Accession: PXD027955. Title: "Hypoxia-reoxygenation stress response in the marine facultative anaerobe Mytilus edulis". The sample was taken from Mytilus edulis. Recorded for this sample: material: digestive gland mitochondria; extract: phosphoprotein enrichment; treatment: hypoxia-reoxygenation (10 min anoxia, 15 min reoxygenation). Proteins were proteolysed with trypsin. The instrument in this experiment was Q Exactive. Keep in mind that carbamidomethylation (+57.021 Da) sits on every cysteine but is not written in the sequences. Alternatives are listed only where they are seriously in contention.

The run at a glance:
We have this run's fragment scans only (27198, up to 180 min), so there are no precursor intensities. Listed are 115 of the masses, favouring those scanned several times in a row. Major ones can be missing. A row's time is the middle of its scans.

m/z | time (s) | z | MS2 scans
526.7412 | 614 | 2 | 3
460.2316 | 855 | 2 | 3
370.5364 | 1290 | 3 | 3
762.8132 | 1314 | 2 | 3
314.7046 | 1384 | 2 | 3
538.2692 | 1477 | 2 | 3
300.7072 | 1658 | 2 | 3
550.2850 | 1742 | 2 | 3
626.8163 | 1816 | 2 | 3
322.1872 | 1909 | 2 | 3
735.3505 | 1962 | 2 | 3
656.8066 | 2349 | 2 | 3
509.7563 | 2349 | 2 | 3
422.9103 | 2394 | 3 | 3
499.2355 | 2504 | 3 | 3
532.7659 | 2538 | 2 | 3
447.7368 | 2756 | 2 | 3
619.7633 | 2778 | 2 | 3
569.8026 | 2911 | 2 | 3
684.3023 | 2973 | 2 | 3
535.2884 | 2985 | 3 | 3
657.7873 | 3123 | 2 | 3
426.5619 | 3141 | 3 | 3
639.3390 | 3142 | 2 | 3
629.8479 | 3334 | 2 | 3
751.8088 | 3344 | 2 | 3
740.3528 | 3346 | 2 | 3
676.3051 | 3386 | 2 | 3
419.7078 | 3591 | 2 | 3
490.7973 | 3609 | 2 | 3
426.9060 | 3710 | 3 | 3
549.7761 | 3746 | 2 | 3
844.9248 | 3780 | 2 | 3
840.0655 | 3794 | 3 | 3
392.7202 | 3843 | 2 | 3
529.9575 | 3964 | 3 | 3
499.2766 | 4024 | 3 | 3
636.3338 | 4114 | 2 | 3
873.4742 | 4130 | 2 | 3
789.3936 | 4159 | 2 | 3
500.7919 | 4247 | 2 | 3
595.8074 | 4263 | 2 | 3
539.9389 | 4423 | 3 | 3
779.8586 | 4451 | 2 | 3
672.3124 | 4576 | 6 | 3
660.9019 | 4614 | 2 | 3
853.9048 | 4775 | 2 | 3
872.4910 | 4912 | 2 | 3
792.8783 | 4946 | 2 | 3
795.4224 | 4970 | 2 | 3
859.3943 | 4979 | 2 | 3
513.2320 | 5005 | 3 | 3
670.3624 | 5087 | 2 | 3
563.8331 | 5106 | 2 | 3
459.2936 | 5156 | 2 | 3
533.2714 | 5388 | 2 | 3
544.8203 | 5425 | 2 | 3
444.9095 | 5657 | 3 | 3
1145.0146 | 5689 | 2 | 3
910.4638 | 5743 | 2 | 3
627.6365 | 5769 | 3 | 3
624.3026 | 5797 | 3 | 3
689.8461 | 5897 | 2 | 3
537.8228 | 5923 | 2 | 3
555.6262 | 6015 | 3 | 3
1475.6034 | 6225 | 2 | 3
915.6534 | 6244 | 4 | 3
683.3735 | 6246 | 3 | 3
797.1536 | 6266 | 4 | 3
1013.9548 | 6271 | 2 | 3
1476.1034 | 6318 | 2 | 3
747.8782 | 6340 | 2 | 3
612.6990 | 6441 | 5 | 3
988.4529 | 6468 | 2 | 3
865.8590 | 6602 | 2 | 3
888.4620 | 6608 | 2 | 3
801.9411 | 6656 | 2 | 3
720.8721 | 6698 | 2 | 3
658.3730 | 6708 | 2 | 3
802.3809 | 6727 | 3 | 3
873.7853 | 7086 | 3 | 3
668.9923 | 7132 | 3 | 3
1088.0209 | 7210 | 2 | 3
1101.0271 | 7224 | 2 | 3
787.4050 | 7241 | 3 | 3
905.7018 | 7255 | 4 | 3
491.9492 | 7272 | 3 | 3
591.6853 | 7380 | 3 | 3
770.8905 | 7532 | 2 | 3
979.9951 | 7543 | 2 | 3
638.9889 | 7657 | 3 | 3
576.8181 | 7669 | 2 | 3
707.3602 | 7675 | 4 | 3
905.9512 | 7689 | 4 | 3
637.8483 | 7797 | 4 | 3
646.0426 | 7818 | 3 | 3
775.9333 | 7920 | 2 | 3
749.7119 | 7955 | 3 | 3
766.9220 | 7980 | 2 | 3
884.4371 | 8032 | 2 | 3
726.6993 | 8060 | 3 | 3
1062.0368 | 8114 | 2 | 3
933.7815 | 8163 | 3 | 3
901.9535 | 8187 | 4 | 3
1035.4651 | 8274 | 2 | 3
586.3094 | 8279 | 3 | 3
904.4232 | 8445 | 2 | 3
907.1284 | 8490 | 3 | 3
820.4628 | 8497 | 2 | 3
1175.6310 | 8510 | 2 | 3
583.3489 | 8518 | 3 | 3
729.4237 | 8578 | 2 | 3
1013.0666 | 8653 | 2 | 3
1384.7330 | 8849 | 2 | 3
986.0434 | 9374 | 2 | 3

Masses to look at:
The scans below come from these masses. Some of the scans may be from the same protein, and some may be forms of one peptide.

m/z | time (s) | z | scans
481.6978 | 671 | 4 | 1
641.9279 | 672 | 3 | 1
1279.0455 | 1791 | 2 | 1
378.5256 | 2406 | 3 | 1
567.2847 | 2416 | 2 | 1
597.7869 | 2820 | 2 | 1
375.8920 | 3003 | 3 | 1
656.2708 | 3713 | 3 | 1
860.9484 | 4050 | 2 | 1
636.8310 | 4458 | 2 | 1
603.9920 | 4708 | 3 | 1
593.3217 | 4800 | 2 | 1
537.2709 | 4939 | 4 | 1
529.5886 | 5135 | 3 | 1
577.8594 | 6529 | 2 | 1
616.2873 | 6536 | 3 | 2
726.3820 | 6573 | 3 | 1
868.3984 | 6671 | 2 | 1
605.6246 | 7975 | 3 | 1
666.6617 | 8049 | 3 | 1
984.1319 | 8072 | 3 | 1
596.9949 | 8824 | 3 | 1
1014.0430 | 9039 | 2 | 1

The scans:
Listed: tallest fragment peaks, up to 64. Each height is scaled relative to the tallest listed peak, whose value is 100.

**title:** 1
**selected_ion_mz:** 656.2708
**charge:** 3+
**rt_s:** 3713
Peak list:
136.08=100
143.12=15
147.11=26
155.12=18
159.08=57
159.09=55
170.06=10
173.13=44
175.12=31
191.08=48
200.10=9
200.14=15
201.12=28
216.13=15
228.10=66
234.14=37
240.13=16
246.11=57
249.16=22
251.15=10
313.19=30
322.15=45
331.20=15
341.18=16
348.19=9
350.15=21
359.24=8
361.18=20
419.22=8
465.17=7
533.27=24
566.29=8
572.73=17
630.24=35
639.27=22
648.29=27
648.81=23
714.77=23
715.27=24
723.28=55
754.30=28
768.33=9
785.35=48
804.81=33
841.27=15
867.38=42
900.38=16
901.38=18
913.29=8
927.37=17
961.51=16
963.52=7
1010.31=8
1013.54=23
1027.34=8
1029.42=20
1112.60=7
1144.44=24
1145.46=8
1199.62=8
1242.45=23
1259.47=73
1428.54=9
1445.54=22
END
Peak assignments: [(136.08, "imm. Y"), (147.11, "y1"), (159.08, "b2"), (159.09, "imm. W"), (173.13, "internal SI-CO"), (201.12, "internal SI"), (216.13, "y2-H2O"), (228.10, "b3-H2O"), (234.14, "y2"), (246.11, "b3"), (322.15, "internal YW-CO"), (341.18, "b4-H2O"), (348.19, "y3"), (350.15, "internal YW"), (419.22, "y4"), (533.27, "y5"), (572.73, "y10 2+"), (630.24, "y11 2+"), (648.29, "y6"), (714.77, "y12-NH3 2+"), (715.27, "y12-NH3 2+ M+1"), (723.28, "y12 2+"), (768.33, "y7-NH3"), (785.35, "y7"), (804.81, "y13 2+"), (900.38, "y8"), (901.38, "y8 M+1"), (1029.42, "y9"), (1144.44, "y10"), (1242.45, "y11-NH3"), (1259.47, "y11"), (1428.54, "y12-NH3"), (1445.54, "y12")]
Best candidate: TGSIYWDDEDHN(deam)NANSK
Chance of being right: 90%
Also possible: TGSIYWDDEDHNN(deam)ANSK, probability 5%
These differ only in where the modification sits.
From: Chitin-binding type-2 domain-containing protein (MEDL_28672, A0A8S3S2R3)

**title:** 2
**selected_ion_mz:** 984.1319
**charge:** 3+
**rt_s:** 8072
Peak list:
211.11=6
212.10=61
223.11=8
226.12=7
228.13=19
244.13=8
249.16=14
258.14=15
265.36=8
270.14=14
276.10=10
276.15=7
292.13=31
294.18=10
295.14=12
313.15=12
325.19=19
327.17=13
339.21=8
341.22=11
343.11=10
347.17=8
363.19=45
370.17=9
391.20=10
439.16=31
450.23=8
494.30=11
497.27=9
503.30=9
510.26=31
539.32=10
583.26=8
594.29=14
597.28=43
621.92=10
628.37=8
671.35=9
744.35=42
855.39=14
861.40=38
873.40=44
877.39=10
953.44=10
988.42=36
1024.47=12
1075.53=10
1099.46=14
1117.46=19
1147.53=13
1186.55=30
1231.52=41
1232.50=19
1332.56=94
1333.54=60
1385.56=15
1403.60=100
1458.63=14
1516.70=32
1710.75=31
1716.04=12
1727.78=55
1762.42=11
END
Peak assignments: no ion series assigned
Best candidate: unidentified
Some peaks fit a peptide that may have been co-isolated: GVSSLLNLYQM(ox)PNIATNEDEFSFSEK, charge 3, m/z 983.80; its peaks: b3 244.13, y2 276.15, y3 363.19, y4 510.26, y5 597.28, y6 744.35, y7 873.40, y8 988.42, y9 1117.46, y11 1332.56, y12 1403.60, y15 1727.78

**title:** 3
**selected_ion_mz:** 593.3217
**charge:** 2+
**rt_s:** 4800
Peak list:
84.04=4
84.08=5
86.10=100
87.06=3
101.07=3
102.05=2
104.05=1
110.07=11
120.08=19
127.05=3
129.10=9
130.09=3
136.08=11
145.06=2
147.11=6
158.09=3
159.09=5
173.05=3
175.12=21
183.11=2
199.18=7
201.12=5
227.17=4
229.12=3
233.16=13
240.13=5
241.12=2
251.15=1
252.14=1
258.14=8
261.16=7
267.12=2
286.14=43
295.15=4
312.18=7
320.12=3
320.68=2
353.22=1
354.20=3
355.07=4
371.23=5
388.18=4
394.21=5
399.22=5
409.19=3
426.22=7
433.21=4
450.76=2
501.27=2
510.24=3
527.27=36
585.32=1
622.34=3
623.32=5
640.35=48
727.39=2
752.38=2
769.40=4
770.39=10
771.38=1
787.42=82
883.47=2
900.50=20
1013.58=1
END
Peak assignments: [(86.10, "imm. L/I"), (87.06, "imm. N"), (110.07, "imm. H"), (120.08, "imm. F"), (145.06, "a2"), (158.09, "y1-NH3"), (173.05, "b2"), (175.12, "y1"), (199.18, "internal LL-CO"), (201.12, "internal DL-CO"), (227.17, "internal LL"), (229.12, "internal DL"), (233.16, "internal LF-CO"), (258.14, "a3"), (261.16, "internal LF"), (286.14, "b3"), (295.15, "y2-NH3"), (312.18, "y2"), (320.68, "y5 2+"), (371.23, "a4"), (394.21, "y6 2+"), (399.22, "b4"), (409.19, "y3-NH3"), (426.22, "y3"), (450.76, "y7 2+"), (510.24, "y4-NH3"), (527.27, "y4"), (622.34, "y5-H2O"), (623.32, "y5-NH3"), (640.35, "y5"), (769.40, "y6-H2O"), (770.39, "y6-NH3"), (787.42, "y6"), (883.47, "y7-NH3"), (900.50, "y7"), (1013.58, "y8")]
Best candidate: GDLLFLTNHR
Chance of being right: 99%
Also possible: none in contention
From: Signal peptidase complex catalytic subunit SEC11 (MEDL_33669, A0A8S3SJ12)

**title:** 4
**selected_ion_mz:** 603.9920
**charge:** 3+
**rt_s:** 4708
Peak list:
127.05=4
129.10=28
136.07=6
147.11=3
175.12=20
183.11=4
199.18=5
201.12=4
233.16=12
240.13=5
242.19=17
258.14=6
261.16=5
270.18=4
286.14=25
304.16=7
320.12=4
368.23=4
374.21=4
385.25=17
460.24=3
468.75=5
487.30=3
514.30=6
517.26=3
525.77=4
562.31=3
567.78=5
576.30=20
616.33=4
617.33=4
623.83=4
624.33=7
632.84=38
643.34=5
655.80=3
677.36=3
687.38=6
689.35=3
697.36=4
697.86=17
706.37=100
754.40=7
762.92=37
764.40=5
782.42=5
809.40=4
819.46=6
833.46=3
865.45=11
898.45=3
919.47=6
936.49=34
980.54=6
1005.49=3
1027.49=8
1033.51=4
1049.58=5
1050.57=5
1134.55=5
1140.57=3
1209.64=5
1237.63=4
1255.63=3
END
Against scan 3, this peptide measures about 624.33 Da heavier. Shared peaks include scan 3's b3 and y1. Moved by the same mass, divided by the ion's charge: that scan's y5 2+ to 632.84 (y10 2+ here), y6 2+ to 706.37 (y11 2+ here), y7 2+ to 762.92 (y12 2+ here).
Peak assignments: [(175.12, "y1"), (233.16, "internal LF-CO"), (258.14, "a3"), (261.16, "internal LF"), (286.14, "b3"), (368.23, "y3-NH3"), (385.25, "y3"), (460.24, "y7-NH3 2+"), (468.75, "y7 2+"), (514.30, "y4"), (517.26, "y8-NH3 2+"), (525.77, "y8 2+"), (567.78, "y9-NH3 2+"), (576.30, "y9 2+"), (623.83, "y10-H2O 2+"), (624.33, "y10-NH3 2+"), (632.84, "y10 2+"), (643.34, "y5"), (697.36, "y11-H2O 2+"), (697.86, "y11-NH3 2+"), (706.37, "y11 2+"), (754.40, "y12-NH3 2+"), (762.92, "y12 2+"), (819.46, "y13 2+"), (919.47, "y7-NH3"), (1033.51, "y8-NH3"), (1134.55, "y9-NH3")]
Best candidate: GDLLFLTNHREEPIR
Chance of being right: 99%
Also possible: none in contention
From: Signal peptidase complex catalytic subunit SEC11 (MEDL_33669, A0A8S3SJ12)

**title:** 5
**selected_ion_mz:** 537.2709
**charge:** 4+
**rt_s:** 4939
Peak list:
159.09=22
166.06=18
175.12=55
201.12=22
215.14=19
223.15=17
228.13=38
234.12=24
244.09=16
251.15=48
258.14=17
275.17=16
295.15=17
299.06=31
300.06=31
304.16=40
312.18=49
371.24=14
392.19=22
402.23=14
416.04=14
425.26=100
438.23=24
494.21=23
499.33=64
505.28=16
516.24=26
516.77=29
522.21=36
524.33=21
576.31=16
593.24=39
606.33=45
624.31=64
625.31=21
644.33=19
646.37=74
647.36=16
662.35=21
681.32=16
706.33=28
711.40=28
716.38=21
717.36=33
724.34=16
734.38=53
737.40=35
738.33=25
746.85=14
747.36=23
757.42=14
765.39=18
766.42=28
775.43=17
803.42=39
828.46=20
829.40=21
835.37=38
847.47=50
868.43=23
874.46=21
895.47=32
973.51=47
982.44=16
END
Peak assignments: [(175.12, "y1"), (295.15, "y2-NH3"), (312.18, "y2"), (425.26, "y3"), (516.77, "y8 2+"), (522.21, "b4-H2O"), (524.33, "y4"), (593.24, "b5-H2O"), (681.32, "b11-H2O 2+"), (706.33, "b6-H2O"), (724.34, "b6"), (738.33, "b12-H2O 2+"), (803.42, "y13 2+"), (835.37, "b7-H2O"), (895.47, "y7"), (982.44, "b8-H2O")]
Best candidate: ECLHALEFLHENQVIHR with an M+1 precursor
Chance of being right: 99%
Also possible: none in contention
From: non-specific serine/threonine protein kinase (MEDL_68198, A0A8S3VL10)

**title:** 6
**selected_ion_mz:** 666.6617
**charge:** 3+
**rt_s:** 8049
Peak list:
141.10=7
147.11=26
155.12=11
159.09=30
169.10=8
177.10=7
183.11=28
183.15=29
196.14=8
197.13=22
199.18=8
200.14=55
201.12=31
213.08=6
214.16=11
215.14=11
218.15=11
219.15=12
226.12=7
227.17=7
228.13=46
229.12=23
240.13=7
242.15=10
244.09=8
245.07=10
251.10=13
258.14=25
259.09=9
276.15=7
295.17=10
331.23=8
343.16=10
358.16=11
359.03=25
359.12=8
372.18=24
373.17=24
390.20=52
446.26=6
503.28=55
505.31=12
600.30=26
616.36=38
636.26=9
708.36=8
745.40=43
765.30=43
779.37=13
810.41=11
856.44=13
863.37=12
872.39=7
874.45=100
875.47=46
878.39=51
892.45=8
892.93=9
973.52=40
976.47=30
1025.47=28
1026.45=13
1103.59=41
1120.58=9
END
Peak assignments: [(147.11, "y1"), (199.18, "internal IL-CO"), (200.14, "internal LN-CO"), (201.12, "internal VE-CO"), (227.17, "internal IL"), (228.13, "internal LN"), (229.12, "internal VE"), (244.09, "internal NE"), (245.07, "internal DE"), (251.10, "a2"), (258.14, "y2-H2O"), (259.09, "internal EE"), (276.15, "y2"), (359.12, "internal NDE"), (372.18, "internal EEI"), (373.17, "y3-NH3"), (390.20, "y3"), (503.28, "y4"), (616.36, "y5"), (636.26, "b5"), (745.40, "y6"), (765.30, "b6"), (856.44, "y7-H2O"), (874.45, "y7"), (878.39, "b7"), (973.52, "y8"), (1120.58, "y9")]
Best candidate: DYKNDELFVEEILNEK
Chance of being right: 99%
Also possible: none in contention
From: Ig-like domain-containing protein (MEDL_61772, A0A8S3V8H0)

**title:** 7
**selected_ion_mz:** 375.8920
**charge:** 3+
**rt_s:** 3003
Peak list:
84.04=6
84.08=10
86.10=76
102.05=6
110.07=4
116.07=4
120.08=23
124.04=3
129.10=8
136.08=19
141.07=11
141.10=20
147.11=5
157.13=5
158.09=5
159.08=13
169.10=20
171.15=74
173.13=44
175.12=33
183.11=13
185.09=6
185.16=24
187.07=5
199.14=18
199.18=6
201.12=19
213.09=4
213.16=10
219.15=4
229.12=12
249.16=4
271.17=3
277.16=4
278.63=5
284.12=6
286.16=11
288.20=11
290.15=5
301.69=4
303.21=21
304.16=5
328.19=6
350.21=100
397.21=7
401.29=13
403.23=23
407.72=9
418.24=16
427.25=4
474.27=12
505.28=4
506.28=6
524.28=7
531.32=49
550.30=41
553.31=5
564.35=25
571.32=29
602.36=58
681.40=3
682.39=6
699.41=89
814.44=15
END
Peak assignments: [(84.08, "imm. K-NH3"), (86.10, "imm. L/I"), (129.10, "y1-H2O"), (141.10, "internal PA-CO"), (147.11, "y1"), (169.10, "internal PA"), (171.15, "a2"), (185.09, "internal DP-CO"), (185.16, "internal VL-CO"), (199.14, "b2"), (201.12, "internal LD-CO"), (213.09, "internal DP"), (213.16, "internal VL"), (229.12, "internal LD"), (284.12, "internal DPA"), (301.69, "y5 2+"), (303.21, "y2"), (328.19, "internal VLD"), (350.21, "y6 2+"), (397.21, "internal LDPA"), (407.72, "y7 2+"), (418.24, "y3"), (427.25, "b4"), (531.32, "y4"), (553.31, "internal PALDR"), (602.36, "y5"), (681.40, "y6-H2O"), (682.39, "y6-NH3"), (699.41, "y6"), (814.44, "y7")]
Best candidate: VVLDPALDRK
Chance of being right: 99%
Also possible: none in contention
From: Uncharacterized protein (MEDL_47413, A0A8S3TMD1)

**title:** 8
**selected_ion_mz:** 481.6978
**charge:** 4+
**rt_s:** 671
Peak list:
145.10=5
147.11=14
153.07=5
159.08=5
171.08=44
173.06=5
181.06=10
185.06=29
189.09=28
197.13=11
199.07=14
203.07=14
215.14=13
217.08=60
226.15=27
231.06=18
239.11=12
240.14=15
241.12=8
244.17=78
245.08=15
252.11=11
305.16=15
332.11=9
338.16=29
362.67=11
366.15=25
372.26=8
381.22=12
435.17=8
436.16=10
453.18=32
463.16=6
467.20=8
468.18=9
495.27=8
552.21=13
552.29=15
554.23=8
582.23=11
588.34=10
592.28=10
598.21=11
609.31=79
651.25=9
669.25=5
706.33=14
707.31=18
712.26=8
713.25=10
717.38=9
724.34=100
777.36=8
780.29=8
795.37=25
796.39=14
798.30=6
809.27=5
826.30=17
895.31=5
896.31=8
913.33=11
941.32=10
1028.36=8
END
Peak assignments: [(147.11, "y1"), (159.08, "internal SA"), (173.06, "internal DG"), (189.09, "a2"), (199.07, "b2-H2O"), (203.07, "internal DD-CO"), (217.08, "b2"), (226.15, "y2-H2O"), (231.06, "internal DD"), (239.11, "internal TH"), (244.17, "y2"), (245.08, "internal DE"), (252.11, "internal HN"), (305.16, "y6 2+"), (332.11, "b3"), (362.67, "y7 2+"), (366.15, "internal HNN"), (381.22, "y3"), (453.18, "internal HNNS"), (467.20, "internal THNN"), (468.18, "internal DTHN"), (495.27, "y4"), (552.29, "y5"), (592.28, "y6-NH3"), (609.31, "y6"), (706.33, "y7-H2O"), (707.31, "y7-NH3"), (724.34, "y7"), (777.36, "y8-H2O"), (795.37, "y8")]
Best candidate: TDDEDTHNNSADGGNHPK
Chance of being right: 99%
Also possible: none in contention
From: Chitin-binding type-2 domain-containing protein (MEDL_28672, A0A8S3S2R3)

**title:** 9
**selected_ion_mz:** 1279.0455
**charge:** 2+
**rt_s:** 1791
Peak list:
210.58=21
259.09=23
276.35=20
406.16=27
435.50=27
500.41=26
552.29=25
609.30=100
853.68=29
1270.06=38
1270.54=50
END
Peak assignments: [(259.09, "b2"), (406.16, "b3"), (552.29, "y5"), (609.30, "y6"), (1270.06, "parent-NH3 2+")]
Best candidate: EEFVKTDDEDTHNNSADGGNHPK with an M+1 precursor
Chance of being right: 55%
Also possible: none in contention
From: Chitin-binding type-2 domain-containing protein (MEDL_28672, A0A8S3S2R3), if the peptide is right

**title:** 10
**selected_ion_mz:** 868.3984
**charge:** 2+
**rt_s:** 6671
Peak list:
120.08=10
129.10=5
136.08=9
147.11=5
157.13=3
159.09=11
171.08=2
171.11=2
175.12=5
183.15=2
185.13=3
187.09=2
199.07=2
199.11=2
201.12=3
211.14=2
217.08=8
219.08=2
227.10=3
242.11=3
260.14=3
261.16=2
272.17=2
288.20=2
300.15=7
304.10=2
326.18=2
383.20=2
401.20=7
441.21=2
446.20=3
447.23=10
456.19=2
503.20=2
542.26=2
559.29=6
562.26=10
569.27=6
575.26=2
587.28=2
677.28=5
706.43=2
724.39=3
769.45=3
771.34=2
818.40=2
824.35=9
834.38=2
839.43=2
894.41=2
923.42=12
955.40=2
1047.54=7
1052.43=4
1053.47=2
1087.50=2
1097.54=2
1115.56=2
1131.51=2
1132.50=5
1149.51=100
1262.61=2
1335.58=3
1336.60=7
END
Peak assignments: [(120.08, "imm. F"), (157.13, "a2"), (159.09, "imm. W"), (175.12, "y1"), (185.13, "b2"), (199.07, "internal DT-H2O"), (199.11, "internal PE-CO"), (217.08, "internal DT"), (227.10, "internal PE"), (300.15, "b3"), (383.20, "b4-H2O"), (401.20, "b4"), (447.23, "y4"), (559.29, "a5"), (562.26, "y5"), (569.27, "b5-H2O"), (575.26, "y10 2+"), (587.28, "b5"), (677.28, "y6"), (824.35, "y7"), (923.42, "y8"), (1131.51, "y10-H2O"), (1132.50, "y10-NH3"), (1149.51, "y10"), (1335.58, "y11")]
Best candidate: IADTWPEVFDDSNAR
Chance of being right: 99%
Also possible: none in contention
From: L-threonine 3-dehydrogenase, mitochondrial (MEDL_24897, A0A8S3S1N7)

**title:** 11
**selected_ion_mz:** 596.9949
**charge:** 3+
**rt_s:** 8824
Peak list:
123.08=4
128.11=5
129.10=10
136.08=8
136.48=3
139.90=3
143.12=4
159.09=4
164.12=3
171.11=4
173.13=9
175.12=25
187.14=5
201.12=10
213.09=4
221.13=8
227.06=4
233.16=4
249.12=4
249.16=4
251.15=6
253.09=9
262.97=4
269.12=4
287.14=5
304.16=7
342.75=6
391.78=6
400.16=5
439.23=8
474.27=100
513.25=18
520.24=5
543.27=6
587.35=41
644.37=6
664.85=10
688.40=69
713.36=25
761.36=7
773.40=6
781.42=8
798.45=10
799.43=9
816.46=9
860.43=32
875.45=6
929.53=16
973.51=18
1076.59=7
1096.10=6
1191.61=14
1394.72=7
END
Peak assignments: [(143.12, "internal IG-CO"), (171.11, "internal IG"), (173.13, "a2"), (175.12, "y1"), (201.12, "b2"), (221.13, "internal TF-CO"), (249.12, "internal TF"), (251.15, "internal IH"), (253.09, "internal HD"), (287.14, "y2-NH3"), (304.16, "y2"), (400.16, "internal HDF"), (474.27, "y4"), (513.25, "internal FIHD"), (587.35, "y5"), (664.85, "y11 2+"), (688.40, "y6"), (713.36, "b6"), (798.45, "y7-H2O"), (799.43, "y7-NH3"), (816.46, "y7"), (860.43, "b7"), (929.53, "y8"), (973.51, "b8"), (1076.59, "y9")]
Best candidate: VTFIHDFLQTIGIER
Chance of being right: 99%
Also possible: none in contention
From: Endonuclease/exonuclease/phosphatase domain-containing protein (MEDL_37293, A0A8S3ST26)

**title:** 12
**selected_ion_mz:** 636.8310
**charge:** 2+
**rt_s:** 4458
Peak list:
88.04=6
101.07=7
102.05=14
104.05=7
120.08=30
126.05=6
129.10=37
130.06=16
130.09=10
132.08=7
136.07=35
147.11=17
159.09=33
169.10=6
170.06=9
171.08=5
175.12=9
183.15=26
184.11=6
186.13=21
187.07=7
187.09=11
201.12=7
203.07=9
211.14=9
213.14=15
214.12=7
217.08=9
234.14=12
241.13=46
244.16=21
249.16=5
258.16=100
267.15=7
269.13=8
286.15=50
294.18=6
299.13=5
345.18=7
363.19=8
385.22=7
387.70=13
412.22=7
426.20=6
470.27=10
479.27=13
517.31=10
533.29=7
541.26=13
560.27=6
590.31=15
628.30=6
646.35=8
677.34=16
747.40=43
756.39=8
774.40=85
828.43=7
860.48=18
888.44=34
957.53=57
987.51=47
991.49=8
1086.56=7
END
Peak assignments: [(102.05, "imm. E"), (129.10, "y1-H2O"), (130.09, "y1-NH3"), (147.11, "y1"), (159.09, "imm. W"), (214.12, "internal VN"), (217.08, "internal ES"), (234.14, "y2"), (258.16, "a2"), (286.15, "b2"), (299.13, "internal NPS"), (345.18, "y3-H2O"), (363.19, "y3"), (385.22, "b3"), (387.70, "y8 2+"), (412.22, "internal PSGGL"), (533.29, "y5"), (541.26, "internal PSGGLE"), (590.31, "y6"), (677.34, "y7"), (756.39, "y8-H2O"), (774.40, "y8"), (888.44, "y9"), (987.51, "y10")]
Best candidate: WVVNPSGGLESK
Chance of being right: 99%
Also possible: none in contention
From: SCP2 (MEDL_53388, A0A8S3UEM4)

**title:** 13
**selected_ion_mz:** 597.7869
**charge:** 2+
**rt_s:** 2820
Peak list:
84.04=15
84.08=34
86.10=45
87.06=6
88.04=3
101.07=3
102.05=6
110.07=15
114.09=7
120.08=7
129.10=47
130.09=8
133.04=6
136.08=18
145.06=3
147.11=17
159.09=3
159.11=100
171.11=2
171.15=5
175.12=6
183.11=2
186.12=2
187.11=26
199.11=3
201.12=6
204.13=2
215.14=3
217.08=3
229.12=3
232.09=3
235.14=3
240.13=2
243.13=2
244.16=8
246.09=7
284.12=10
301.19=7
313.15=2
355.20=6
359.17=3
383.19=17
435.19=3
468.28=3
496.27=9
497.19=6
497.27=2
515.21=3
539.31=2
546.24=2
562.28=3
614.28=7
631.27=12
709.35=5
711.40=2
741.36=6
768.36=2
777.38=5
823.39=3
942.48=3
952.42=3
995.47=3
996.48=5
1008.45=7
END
Peak assignments: [(84.04, "imm. E-H2O"), (84.08, "imm. K-NH3"), (86.10, "imm. L/I"), (87.06, "imm. N"), (88.04, "imm. D"), (101.07, "imm. Q"), (102.05, "imm. E"), (120.08, "imm. F"), (129.10, "y1-H2O"), (130.09, "y1-NH3"), (147.11, "y1"), (215.14, "a2"), (243.13, "b2"), (562.28, "y5"), (709.35, "y6"), (823.39, "y7"), (952.42, "y8")]
Best candidate: IEENFTQADK
Chance of being right: 80%
Also possible: none in contention
From: Sulfhydryl light chain (MEDL_67701, A0A8S3VJB0), if the peptide is right

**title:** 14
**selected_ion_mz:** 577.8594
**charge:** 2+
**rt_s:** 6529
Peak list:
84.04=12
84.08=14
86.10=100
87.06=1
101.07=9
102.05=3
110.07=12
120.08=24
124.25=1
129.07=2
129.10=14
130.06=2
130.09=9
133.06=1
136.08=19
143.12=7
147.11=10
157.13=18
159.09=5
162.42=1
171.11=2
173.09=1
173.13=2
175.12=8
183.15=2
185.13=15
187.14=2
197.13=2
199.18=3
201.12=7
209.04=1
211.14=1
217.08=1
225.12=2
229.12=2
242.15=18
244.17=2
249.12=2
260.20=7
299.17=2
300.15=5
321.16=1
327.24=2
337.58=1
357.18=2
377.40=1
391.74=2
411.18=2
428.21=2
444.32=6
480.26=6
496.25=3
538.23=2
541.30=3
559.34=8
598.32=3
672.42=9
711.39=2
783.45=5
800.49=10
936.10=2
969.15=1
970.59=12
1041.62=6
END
Peak assignments: [(84.04, "imm. Q-NH3"), (84.08, "imm. K-NH3"), (86.10, "imm. L/I"), (101.07, "imm. Q"), (129.07, "internal AG"), (129.10, "y1-H2O"), (130.09, "y1-NH3"), (143.12, "internal GL-CO"), (147.11, "y1"), (157.13, "a2"), (171.11, "internal GL"), (185.13, "b2"), (201.12, "internal ID-CO"), (229.12, "internal ID"), (242.15, "b3"), (260.20, "y2"), (299.17, "internal GLQ"), (300.15, "internal IDA"), (357.18, "internal QID"), (391.74, "y7-H2O 2+"), (428.21, "internal QIDA"), (444.32, "y4"), (559.34, "y5"), (672.42, "y6"), (711.39, "b7"), (783.45, "y7-NH3"), (800.49, "y7"), (970.59, "y9"), (1041.62, "y10")]
Best candidate: IAGLQIDAILK
Chance of being right: 99%
Also possible: none in contention
From: Uncharacterized protein (MEDL_47413, A0A8S3TMD1)

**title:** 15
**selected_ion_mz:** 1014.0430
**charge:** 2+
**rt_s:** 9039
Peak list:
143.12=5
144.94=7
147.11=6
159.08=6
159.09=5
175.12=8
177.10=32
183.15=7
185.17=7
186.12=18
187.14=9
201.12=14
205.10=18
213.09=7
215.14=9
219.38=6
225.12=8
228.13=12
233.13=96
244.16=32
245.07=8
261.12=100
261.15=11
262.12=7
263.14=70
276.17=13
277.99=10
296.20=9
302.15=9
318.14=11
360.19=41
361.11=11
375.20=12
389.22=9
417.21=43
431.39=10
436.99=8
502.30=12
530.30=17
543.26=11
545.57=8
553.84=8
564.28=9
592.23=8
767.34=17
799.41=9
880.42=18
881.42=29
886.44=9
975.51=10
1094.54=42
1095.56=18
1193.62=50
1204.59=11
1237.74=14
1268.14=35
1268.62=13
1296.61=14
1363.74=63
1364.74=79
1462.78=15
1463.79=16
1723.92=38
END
Peak assignments: [(147.11, "y1"), (177.10, "a2"), (205.10, "b2"), (244.16, "y2"), (276.17, "a3"), (360.19, "internal VPY"), (361.11, "internal MND"), (417.21, "internal PYVG"), (564.28, "b5"), (767.34, "y6"), (880.42, "y7"), (881.42, "y7 M+1"), (1094.54, "y9"), (1193.62, "y10"), (1363.74, "y12"), (1364.74, "y12 M+1"), (1462.78, "y13"), (1463.79, "y13 M+1")]
Best candidate: GFVPYVGIVTILMNDYPK with an M+1 precursor
Chance of being right: 99%
Also possible: none in contention
From: Signal peptidase complex catalytic subunit SEC11 (MEDL_33669, A0A8S3SJ12)

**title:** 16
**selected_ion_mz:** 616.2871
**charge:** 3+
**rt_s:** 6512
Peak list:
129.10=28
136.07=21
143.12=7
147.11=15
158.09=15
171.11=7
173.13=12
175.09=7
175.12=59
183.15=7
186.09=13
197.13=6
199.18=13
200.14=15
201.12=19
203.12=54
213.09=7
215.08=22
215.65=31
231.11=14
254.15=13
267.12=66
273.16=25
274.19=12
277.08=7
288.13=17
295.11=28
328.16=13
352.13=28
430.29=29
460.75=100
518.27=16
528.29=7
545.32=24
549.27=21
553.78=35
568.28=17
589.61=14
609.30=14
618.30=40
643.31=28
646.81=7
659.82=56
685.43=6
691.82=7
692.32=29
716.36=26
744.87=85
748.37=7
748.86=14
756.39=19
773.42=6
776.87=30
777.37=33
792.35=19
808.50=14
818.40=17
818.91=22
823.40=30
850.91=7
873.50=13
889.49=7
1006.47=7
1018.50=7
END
Peak assignments: [(143.12, "internal GL-CO"), (158.09, "y1-NH3"), (171.11, "internal GL"), (175.12, "y1"), (215.65, "y3 2+"), (231.11, "b2-CH4SO"), (267.12, "a2"), (273.16, "y4 2+"), (277.08, "internal M(ox)E"), (288.13, "b3-CH4SO"), (295.11, "b2"), (352.13, "b3"), (430.29, "y3"), (460.75, "y7 2+"), (518.27, "y8 2+"), (528.29, "y4-NH3"), (545.32, "y4"), (553.78, "y9 2+"), (609.30, "y10-H2O 2+"), (618.30, "y10 2+"), (643.31, "y5-NH3"), (659.82, "y11-CH4SO 2+"), (691.82, "y11 2+"), (744.87, "y13-CH4SO 2+"), (756.39, "y6-NH3"), (773.42, "y6"), (776.87, "y13 2+"), (777.37, "y13 2+ M+1"), (1018.50, "y8-NH3")]
Best candidate: M(ox)FGLM(ox)EADFLDDVRR
Chance of being right: 99%
Also possible: none in contention
From: Signal peptidase complex catalytic subunit SEC11 (MEDL_33669, A0A8S3SJ12)

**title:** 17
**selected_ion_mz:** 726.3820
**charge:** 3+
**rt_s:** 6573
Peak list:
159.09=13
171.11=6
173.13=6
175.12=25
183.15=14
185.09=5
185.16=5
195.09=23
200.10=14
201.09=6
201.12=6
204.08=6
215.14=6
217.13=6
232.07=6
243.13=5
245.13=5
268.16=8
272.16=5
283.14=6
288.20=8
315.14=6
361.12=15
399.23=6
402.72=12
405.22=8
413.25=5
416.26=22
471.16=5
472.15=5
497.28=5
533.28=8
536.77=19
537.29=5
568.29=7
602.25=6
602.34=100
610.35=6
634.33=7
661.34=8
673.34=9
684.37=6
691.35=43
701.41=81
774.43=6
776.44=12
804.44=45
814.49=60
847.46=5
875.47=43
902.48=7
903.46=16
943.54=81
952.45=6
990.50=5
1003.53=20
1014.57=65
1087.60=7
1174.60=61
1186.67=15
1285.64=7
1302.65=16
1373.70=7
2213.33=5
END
Peak assignments: [(159.09, "imm. W"), (171.11, "internal IG"), (175.12, "y1"), (195.09, "b2"), (200.10, "internal AQ"), (201.09, "internal AE"), (204.08, "internal CA-CO"), (215.14, "internal EL-CO"), (232.07, "internal CA"), (243.13, "internal EL"), (268.16, "internal PIG"), (272.16, "internal TGL"), (288.20, "y2"), (315.14, "internal WQ"), (361.12, "internal CAE"), (399.23, "y3-NH3"), (402.72, "b9 2+"), (405.22, "b4"), (416.26, "y3"), (533.28, "b6"), (602.34, "y4"), (634.33, "b7"), (673.34, "b8-H2O"), (684.37, "y5-NH3"), (691.35, "b8"), (701.41, "y5"), (776.44, "a9"), (804.44, "b9"), (814.49, "y6"), (875.47, "b10"), (943.54, "y7"), (1003.53, "b11"), (1014.57, "y8"), (1174.60, "y9"), (1285.64, "y10-NH3"), (1302.65, "y10"), (1373.70, "y11")]
Best candidate: GHPIGATGLAQCAELVWQLR
Chance of being right: 99%
Also possible: none in contention
From: SCP2 (MEDL_53388, A0A8S3UEM4)

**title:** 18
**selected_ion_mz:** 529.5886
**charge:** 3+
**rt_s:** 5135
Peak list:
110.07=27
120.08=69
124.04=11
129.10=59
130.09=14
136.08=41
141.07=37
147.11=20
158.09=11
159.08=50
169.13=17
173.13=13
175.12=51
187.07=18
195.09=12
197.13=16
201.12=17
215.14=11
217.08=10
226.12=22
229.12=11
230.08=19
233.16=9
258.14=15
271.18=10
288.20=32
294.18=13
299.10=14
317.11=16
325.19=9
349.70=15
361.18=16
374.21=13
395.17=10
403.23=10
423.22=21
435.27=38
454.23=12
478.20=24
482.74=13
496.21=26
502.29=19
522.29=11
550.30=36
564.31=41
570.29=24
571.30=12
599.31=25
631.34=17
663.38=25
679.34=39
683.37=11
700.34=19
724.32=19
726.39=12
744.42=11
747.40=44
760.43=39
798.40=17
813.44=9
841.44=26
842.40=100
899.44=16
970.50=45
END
Peak assignments: [(120.08, "imm. F"), (136.08, "imm. Y"), (158.09, "y1-NH3"), (159.08, "a2"), (175.12, "y1"), (187.07, "b2"), (271.18, "y2-NH3"), (288.20, "y2"), (299.10, "internal DNS-H2O"), (317.11, "internal DNS"), (435.27, "y3"), (550.30, "y4"), (679.34, "y5"), (700.34, "y11 2+"), (842.40, "y6"), (970.50, "y7")]
Best candidate: GEDNSLKYEDFIR with an M+1 precursor
Chance of being right: 99%
Also possible: none in contention
From: Sulfhydryl light chain (MEDL_67701, A0A8S3VJB0)

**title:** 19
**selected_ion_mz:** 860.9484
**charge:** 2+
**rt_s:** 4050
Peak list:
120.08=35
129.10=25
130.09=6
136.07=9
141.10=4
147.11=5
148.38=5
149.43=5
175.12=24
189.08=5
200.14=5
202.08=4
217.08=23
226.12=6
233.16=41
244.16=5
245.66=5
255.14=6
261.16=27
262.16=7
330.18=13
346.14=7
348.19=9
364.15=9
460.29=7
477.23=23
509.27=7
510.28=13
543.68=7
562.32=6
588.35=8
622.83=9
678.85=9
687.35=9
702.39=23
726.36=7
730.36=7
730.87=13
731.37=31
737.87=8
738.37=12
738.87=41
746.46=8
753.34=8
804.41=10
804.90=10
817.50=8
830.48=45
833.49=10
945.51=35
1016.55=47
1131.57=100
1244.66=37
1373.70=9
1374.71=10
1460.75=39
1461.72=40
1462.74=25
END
Peak assignments: [(120.08, "imm. F"), (175.12, "y1"), (189.08, "internal SE-CO"), (217.08, "internal SE"), (233.16, "a2"), (261.16, "b2"), (262.16, "y2"), (330.18, "b3-H2O"), (346.14, "internal FSE-H2O"), (348.19, "b3"), (364.15, "internal FSE"), (460.29, "y4"), (477.23, "b4"), (588.35, "y5"), (622.83, "y11 2+"), (678.85, "y12-NH3 2+"), (687.35, "y12 2+"), (702.39, "y6"), (730.36, "b13 2+"), (730.87, "y13 2+"), (804.41, "y14 2+"), (830.48, "y7"), (945.51, "y8"), (1016.55, "y9"), (1131.57, "y10"), (1244.66, "y11"), (1373.70, "y12"), (1374.71, "y12 M+1"), (1460.75, "y13")]
Best candidate: IFSEIDADKNQVVSR
Chance of being right: 99%
Also possible: none in contention
From: Sulfhydryl light chain (MEDL_67701, A0A8S3VJB0)

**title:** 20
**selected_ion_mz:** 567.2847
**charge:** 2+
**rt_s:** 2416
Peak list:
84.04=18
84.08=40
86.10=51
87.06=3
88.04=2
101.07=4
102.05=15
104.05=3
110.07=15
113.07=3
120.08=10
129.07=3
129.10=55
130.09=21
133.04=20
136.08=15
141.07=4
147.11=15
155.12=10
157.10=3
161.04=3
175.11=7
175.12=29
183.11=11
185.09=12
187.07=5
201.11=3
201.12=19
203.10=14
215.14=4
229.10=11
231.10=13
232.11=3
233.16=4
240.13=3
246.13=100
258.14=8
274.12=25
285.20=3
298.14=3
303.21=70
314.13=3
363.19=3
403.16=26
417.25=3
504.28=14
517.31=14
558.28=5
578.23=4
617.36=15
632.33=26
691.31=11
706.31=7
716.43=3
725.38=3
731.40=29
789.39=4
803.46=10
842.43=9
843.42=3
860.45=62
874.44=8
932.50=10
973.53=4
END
Peak assignments: [(84.04, "imm. E-H2O"), (84.08, "imm. K-NH3"), (86.10, "imm. L/I"), (88.04, "imm. D"), (102.05, "imm. E"), (133.04, "a1"), (175.12, "y1"), (246.13, "a2"), (274.12, "b2"), (303.21, "y2"), (403.16, "b3"), (517.31, "y4"), (558.28, "parent-H2O 2+"), (632.33, "y5"), (731.40, "y6"), (842.43, "y7-H2O"), (843.42, "y7-NH3"), (860.45, "y7"), (973.53, "y8")]
Best candidate: CLEVDVDKR
Chance of being right: 99%
Also possible: none in contention
From: non-specific serine/threonine protein kinase (MEDL_68198, A0A8S3VL10)

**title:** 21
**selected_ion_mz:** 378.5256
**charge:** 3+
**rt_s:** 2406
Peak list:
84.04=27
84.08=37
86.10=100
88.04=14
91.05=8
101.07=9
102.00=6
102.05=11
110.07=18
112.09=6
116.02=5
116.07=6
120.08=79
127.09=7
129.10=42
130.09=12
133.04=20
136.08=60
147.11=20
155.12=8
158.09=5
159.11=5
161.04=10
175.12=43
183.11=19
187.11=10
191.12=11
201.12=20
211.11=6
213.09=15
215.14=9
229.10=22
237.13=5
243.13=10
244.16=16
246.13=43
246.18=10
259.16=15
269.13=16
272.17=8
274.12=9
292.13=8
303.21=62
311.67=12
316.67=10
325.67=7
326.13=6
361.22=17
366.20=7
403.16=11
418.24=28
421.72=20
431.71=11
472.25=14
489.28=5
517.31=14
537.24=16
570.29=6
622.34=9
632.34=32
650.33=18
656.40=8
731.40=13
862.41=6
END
Same neutral mass as scan 20, at another charge and at about the same time. Recurring here: scan 20's b2, b3, y1, y2, y4, y5 and y6.
Peak assignments: [(84.04, "imm. E-H2O"), (84.08, "imm. K-NH3"), (86.10, "imm. L/I"), (88.04, "imm. D"), (102.05, "imm. E"), (112.09, "imm. R-NH3"), (133.04, "a1"), (158.09, "y1-NH3"), (175.12, "y1"), (246.13, "a2"), (259.16, "y4 2+"), (274.12, "b2"), (303.21, "y2"), (316.67, "y5 2+"), (366.20, "y6 2+"), (403.16, "b3"), (418.24, "y3"), (421.72, "y7-H2O 2+"), (517.31, "y4"), (632.34, "y5"), (731.40, "y6")]
Best candidate: CLEVDVDKR
Chance of being right: 99%
Also possible: none in contention
From: non-specific serine/threonine protein kinase (MEDL_68198, A0A8S3VL10)

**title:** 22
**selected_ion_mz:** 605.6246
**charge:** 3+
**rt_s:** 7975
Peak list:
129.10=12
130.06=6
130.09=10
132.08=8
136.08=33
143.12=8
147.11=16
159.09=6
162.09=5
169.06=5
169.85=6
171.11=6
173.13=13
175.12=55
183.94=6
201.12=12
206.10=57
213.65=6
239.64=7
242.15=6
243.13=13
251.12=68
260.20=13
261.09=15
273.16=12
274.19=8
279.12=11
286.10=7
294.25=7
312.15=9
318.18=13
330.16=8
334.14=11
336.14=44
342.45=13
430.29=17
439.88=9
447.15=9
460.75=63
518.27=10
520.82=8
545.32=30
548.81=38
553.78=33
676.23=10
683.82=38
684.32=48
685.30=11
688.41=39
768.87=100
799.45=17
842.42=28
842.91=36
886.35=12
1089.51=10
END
Against scan 16, this peptide measures about 31.99 Da lighter. Recurring here: scan 16's y1, y3, y4, y4 2+, y7 2+, y8 2+ and y9 2+.
Peak assignments: [(143.12, "internal GL-CO"), (171.11, "internal GL"), (175.12, "y1"), (251.12, "a2"), (261.09, "internal ME"), (273.16, "y4 2+"), (279.12, "b2"), (318.18, "internal FGL"), (334.14, "internal ADF"), (336.14, "b3"), (430.29, "y3"), (447.15, "internal MEAD"), (460.75, "y7 2+"), (518.27, "y8 2+"), (545.32, "y4"), (553.78, "y9 2+"), (683.82, "y11 2+"), (684.32, "y11 2+ M+1"), (768.87, "y13 2+"), (842.42, "y14 2+"), (1089.51, "y9-NH3")]
Best candidate: MFGLMEADFLDDVRR
Chance of being right: 99%
Also possible: none in contention
From: Signal peptidase complex catalytic subunit SEC11 (MEDL_33669, A0A8S3SJ12)

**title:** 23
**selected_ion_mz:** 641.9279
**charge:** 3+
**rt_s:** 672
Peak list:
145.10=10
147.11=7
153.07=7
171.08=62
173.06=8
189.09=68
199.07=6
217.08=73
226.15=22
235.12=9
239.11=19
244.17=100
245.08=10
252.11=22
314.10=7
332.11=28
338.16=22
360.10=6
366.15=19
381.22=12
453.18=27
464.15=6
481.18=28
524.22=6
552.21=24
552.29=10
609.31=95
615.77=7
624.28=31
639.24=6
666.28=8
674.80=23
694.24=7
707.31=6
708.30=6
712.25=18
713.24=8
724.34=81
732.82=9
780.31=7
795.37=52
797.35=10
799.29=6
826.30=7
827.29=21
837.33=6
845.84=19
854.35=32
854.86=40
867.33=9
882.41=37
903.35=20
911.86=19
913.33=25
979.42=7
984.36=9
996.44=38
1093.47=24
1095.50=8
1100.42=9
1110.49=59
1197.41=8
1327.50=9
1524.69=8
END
The same neutral mass as scan 8, in a different charge state and at about the same time. Shared peaks include that scan's b3, y1, y2, y3, y5, y6, y7 and y8.
Peak assignments: [(147.11, "y1"), (173.06, "internal DG"), (189.09, "a2"), (199.07, "b2-H2O"), (217.08, "b2"), (226.15, "y2-H2O"), (235.12, "internal HP"), (239.11, "internal TH"), (244.17, "y2"), (245.08, "internal DE"), (252.11, "internal HN"), (314.10, "b3-H2O"), (332.11, "b3"), (360.10, "internal DDE"), (366.15, "internal HNN"), (381.22, "y3"), (453.18, "internal HNNS"), (552.29, "y5"), (609.31, "y6"), (615.77, "y12-NH3 2+"), (624.28, "y12 2+"), (674.80, "y13 2+"), (707.31, "y7-NH3"), (724.34, "y7"), (795.37, "y8"), (845.84, "y16-NH3 2+"), (854.35, "y16 2+"), (854.86, "y16 2+ M+1"), (882.41, "y9"), (903.35, "y17-NH3 2+"), (911.86, "y17 2+"), (979.42, "y10-NH3"), (996.44, "y10"), (1093.47, "y11-NH3"), (1110.49, "y11")]
Best candidate: TDDEDTHNNSADGGNHPK
Chance of being right: 99%
Also possible: none in contention
From: Chitin-binding type-2 domain-containing protein (MEDL_28672, A0A8S3S2R3)

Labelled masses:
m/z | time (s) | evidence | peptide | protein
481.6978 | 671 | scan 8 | TDDEDTHNNSADGGNHPK | Chitin-binding type-2 domain-containing protein (A0A8S3S2R3)
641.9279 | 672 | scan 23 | TDDEDTHNNSADGGNHPK | Chitin-binding type-2 domain-containing protein (A0A8S3S2R3)
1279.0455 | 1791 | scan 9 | EEFVKTDDEDTHNNSADGGNHPK with an M+1 precursor (uncertain) | Chitin-binding type-2 domain-containing protein (A0A8S3S2R3), if the peptide is right
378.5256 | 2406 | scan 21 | CLEVDVDKR | non-specific serine/threonine protein kinase (A0A8S3VL10)
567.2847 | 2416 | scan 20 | CLEVDVDKR | non-specific serine/threonine protein kinase (A0A8S3VL10)
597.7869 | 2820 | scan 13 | IEENFTQADK (uncertain) | Sulfhydryl light chain (A0A8S3VJB0), if the peptide is right
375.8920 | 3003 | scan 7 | VVLDPALDRK | Uncharacterized protein (A0A8S3TMD1)
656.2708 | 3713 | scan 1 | TGSIYWDDEDHN(deam)NANSK (site uncertain) | Chitin-binding type-2 domain-containing protein (A0A8S3S2R3)
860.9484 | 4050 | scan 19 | IFSEIDADKNQVVSR | Sulfhydryl light chain (A0A8S3VJB0)
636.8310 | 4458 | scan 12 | WVVNPSGGLESK | SCP2 (A0A8S3UEM4)
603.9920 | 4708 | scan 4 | GDLLFLTNHREEPIR | Signal peptidase complex catalytic subunit SEC11 (A0A8S3SJ12)
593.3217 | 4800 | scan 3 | GDLLFLTNHR | Signal peptidase complex catalytic subunit SEC11 (A0A8S3SJ12)
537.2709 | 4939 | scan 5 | ECLHALEFLHENQVIHR with an M+1 precursor | non-specific serine/threonine protein kinase (A0A8S3VL10)
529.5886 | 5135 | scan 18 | GEDNSLKYEDFIR with an M+1 precursor | Sulfhydryl light chain (A0A8S3VJB0)
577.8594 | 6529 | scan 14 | IAGLQIDAILK | Uncharacterized protein (A0A8S3TMD1)
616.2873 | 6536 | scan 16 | M(ox)FGLM(ox)EADFLDDVRR | Signal peptidase complex catalytic subunit SEC11 (A0A8S3SJ12)
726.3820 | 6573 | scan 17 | GHPIGATGLAQCAELVWQLR | SCP2 (A0A8S3UEM4)
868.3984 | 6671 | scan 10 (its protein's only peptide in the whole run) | IADTWPEVFDDSNAR | L-threonine 3-dehydrogenase, mitochondrial (A0A8S3S1N7) (rests on one peptide)
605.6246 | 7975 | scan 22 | MFGLMEADFLDDVRR | Signal peptidase complex catalytic subunit SEC11 (A0A8S3SJ12)
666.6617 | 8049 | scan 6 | DYKNDELFVEEILNEK | Ig-like domain-containing protein (A0A8S3V8H0)
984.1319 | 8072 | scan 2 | not assigned | -
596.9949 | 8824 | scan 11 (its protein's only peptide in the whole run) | VTFIHDFLQTIGIER | Endonuclease/exonuclease/phosphatase domain-containing protein (A0A8S3ST26) (rests on one peptide)
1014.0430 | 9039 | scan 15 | GFVPYVGIVTILMNDYPK with an M+1 precursor | Signal peptidase complex catalytic subunit SEC11 (A0A8S3SJ12)

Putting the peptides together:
- Scans 1, 8 and 23: 2 peptides of Chitin-binding type-2 domain-containing protein (MEDL_28672, A0A8S3S2R3). These scans cover residues 180-197 and 350-366 of its 459 residues. Scan 9 may belong here too.
- Scans 3, 4, 15, 16 and 22: 4 peptides of Signal peptidase complex catalytic subunit SEC11 (MEDL_33669, A0A8S3SJ12). These scans cover residues 1-15, 67-81 and 133-150 of its 168 residues.
- Scans 5, 20 and 21: 2 peptides of non-specific serine/threonine protein kinase (MEDL_68198, A0A8S3VL10). These scans cover residues 422-438 and 551-559 of its 594 residues.
- Scans 7 and 14: 2 peptides of Uncharacterized protein (MEDL_47413, A0A8S3TMD1). These scans cover residues 110-120 and 305-314 of its 706 residues.
- Scans 12 and 17: 2 peptides of SCP2 (MEDL_53388, A0A8S3UEM4). These scans cover residues 171-202 of its 242 residues.
- Scans 18 and 19: 2 peptides of Sulfhydryl light chain (MEDL_67701, A0A8S3VJB0). These scans cover residues 54-68 and 205-217 of its 223 residues. Scan 13 may belong here too.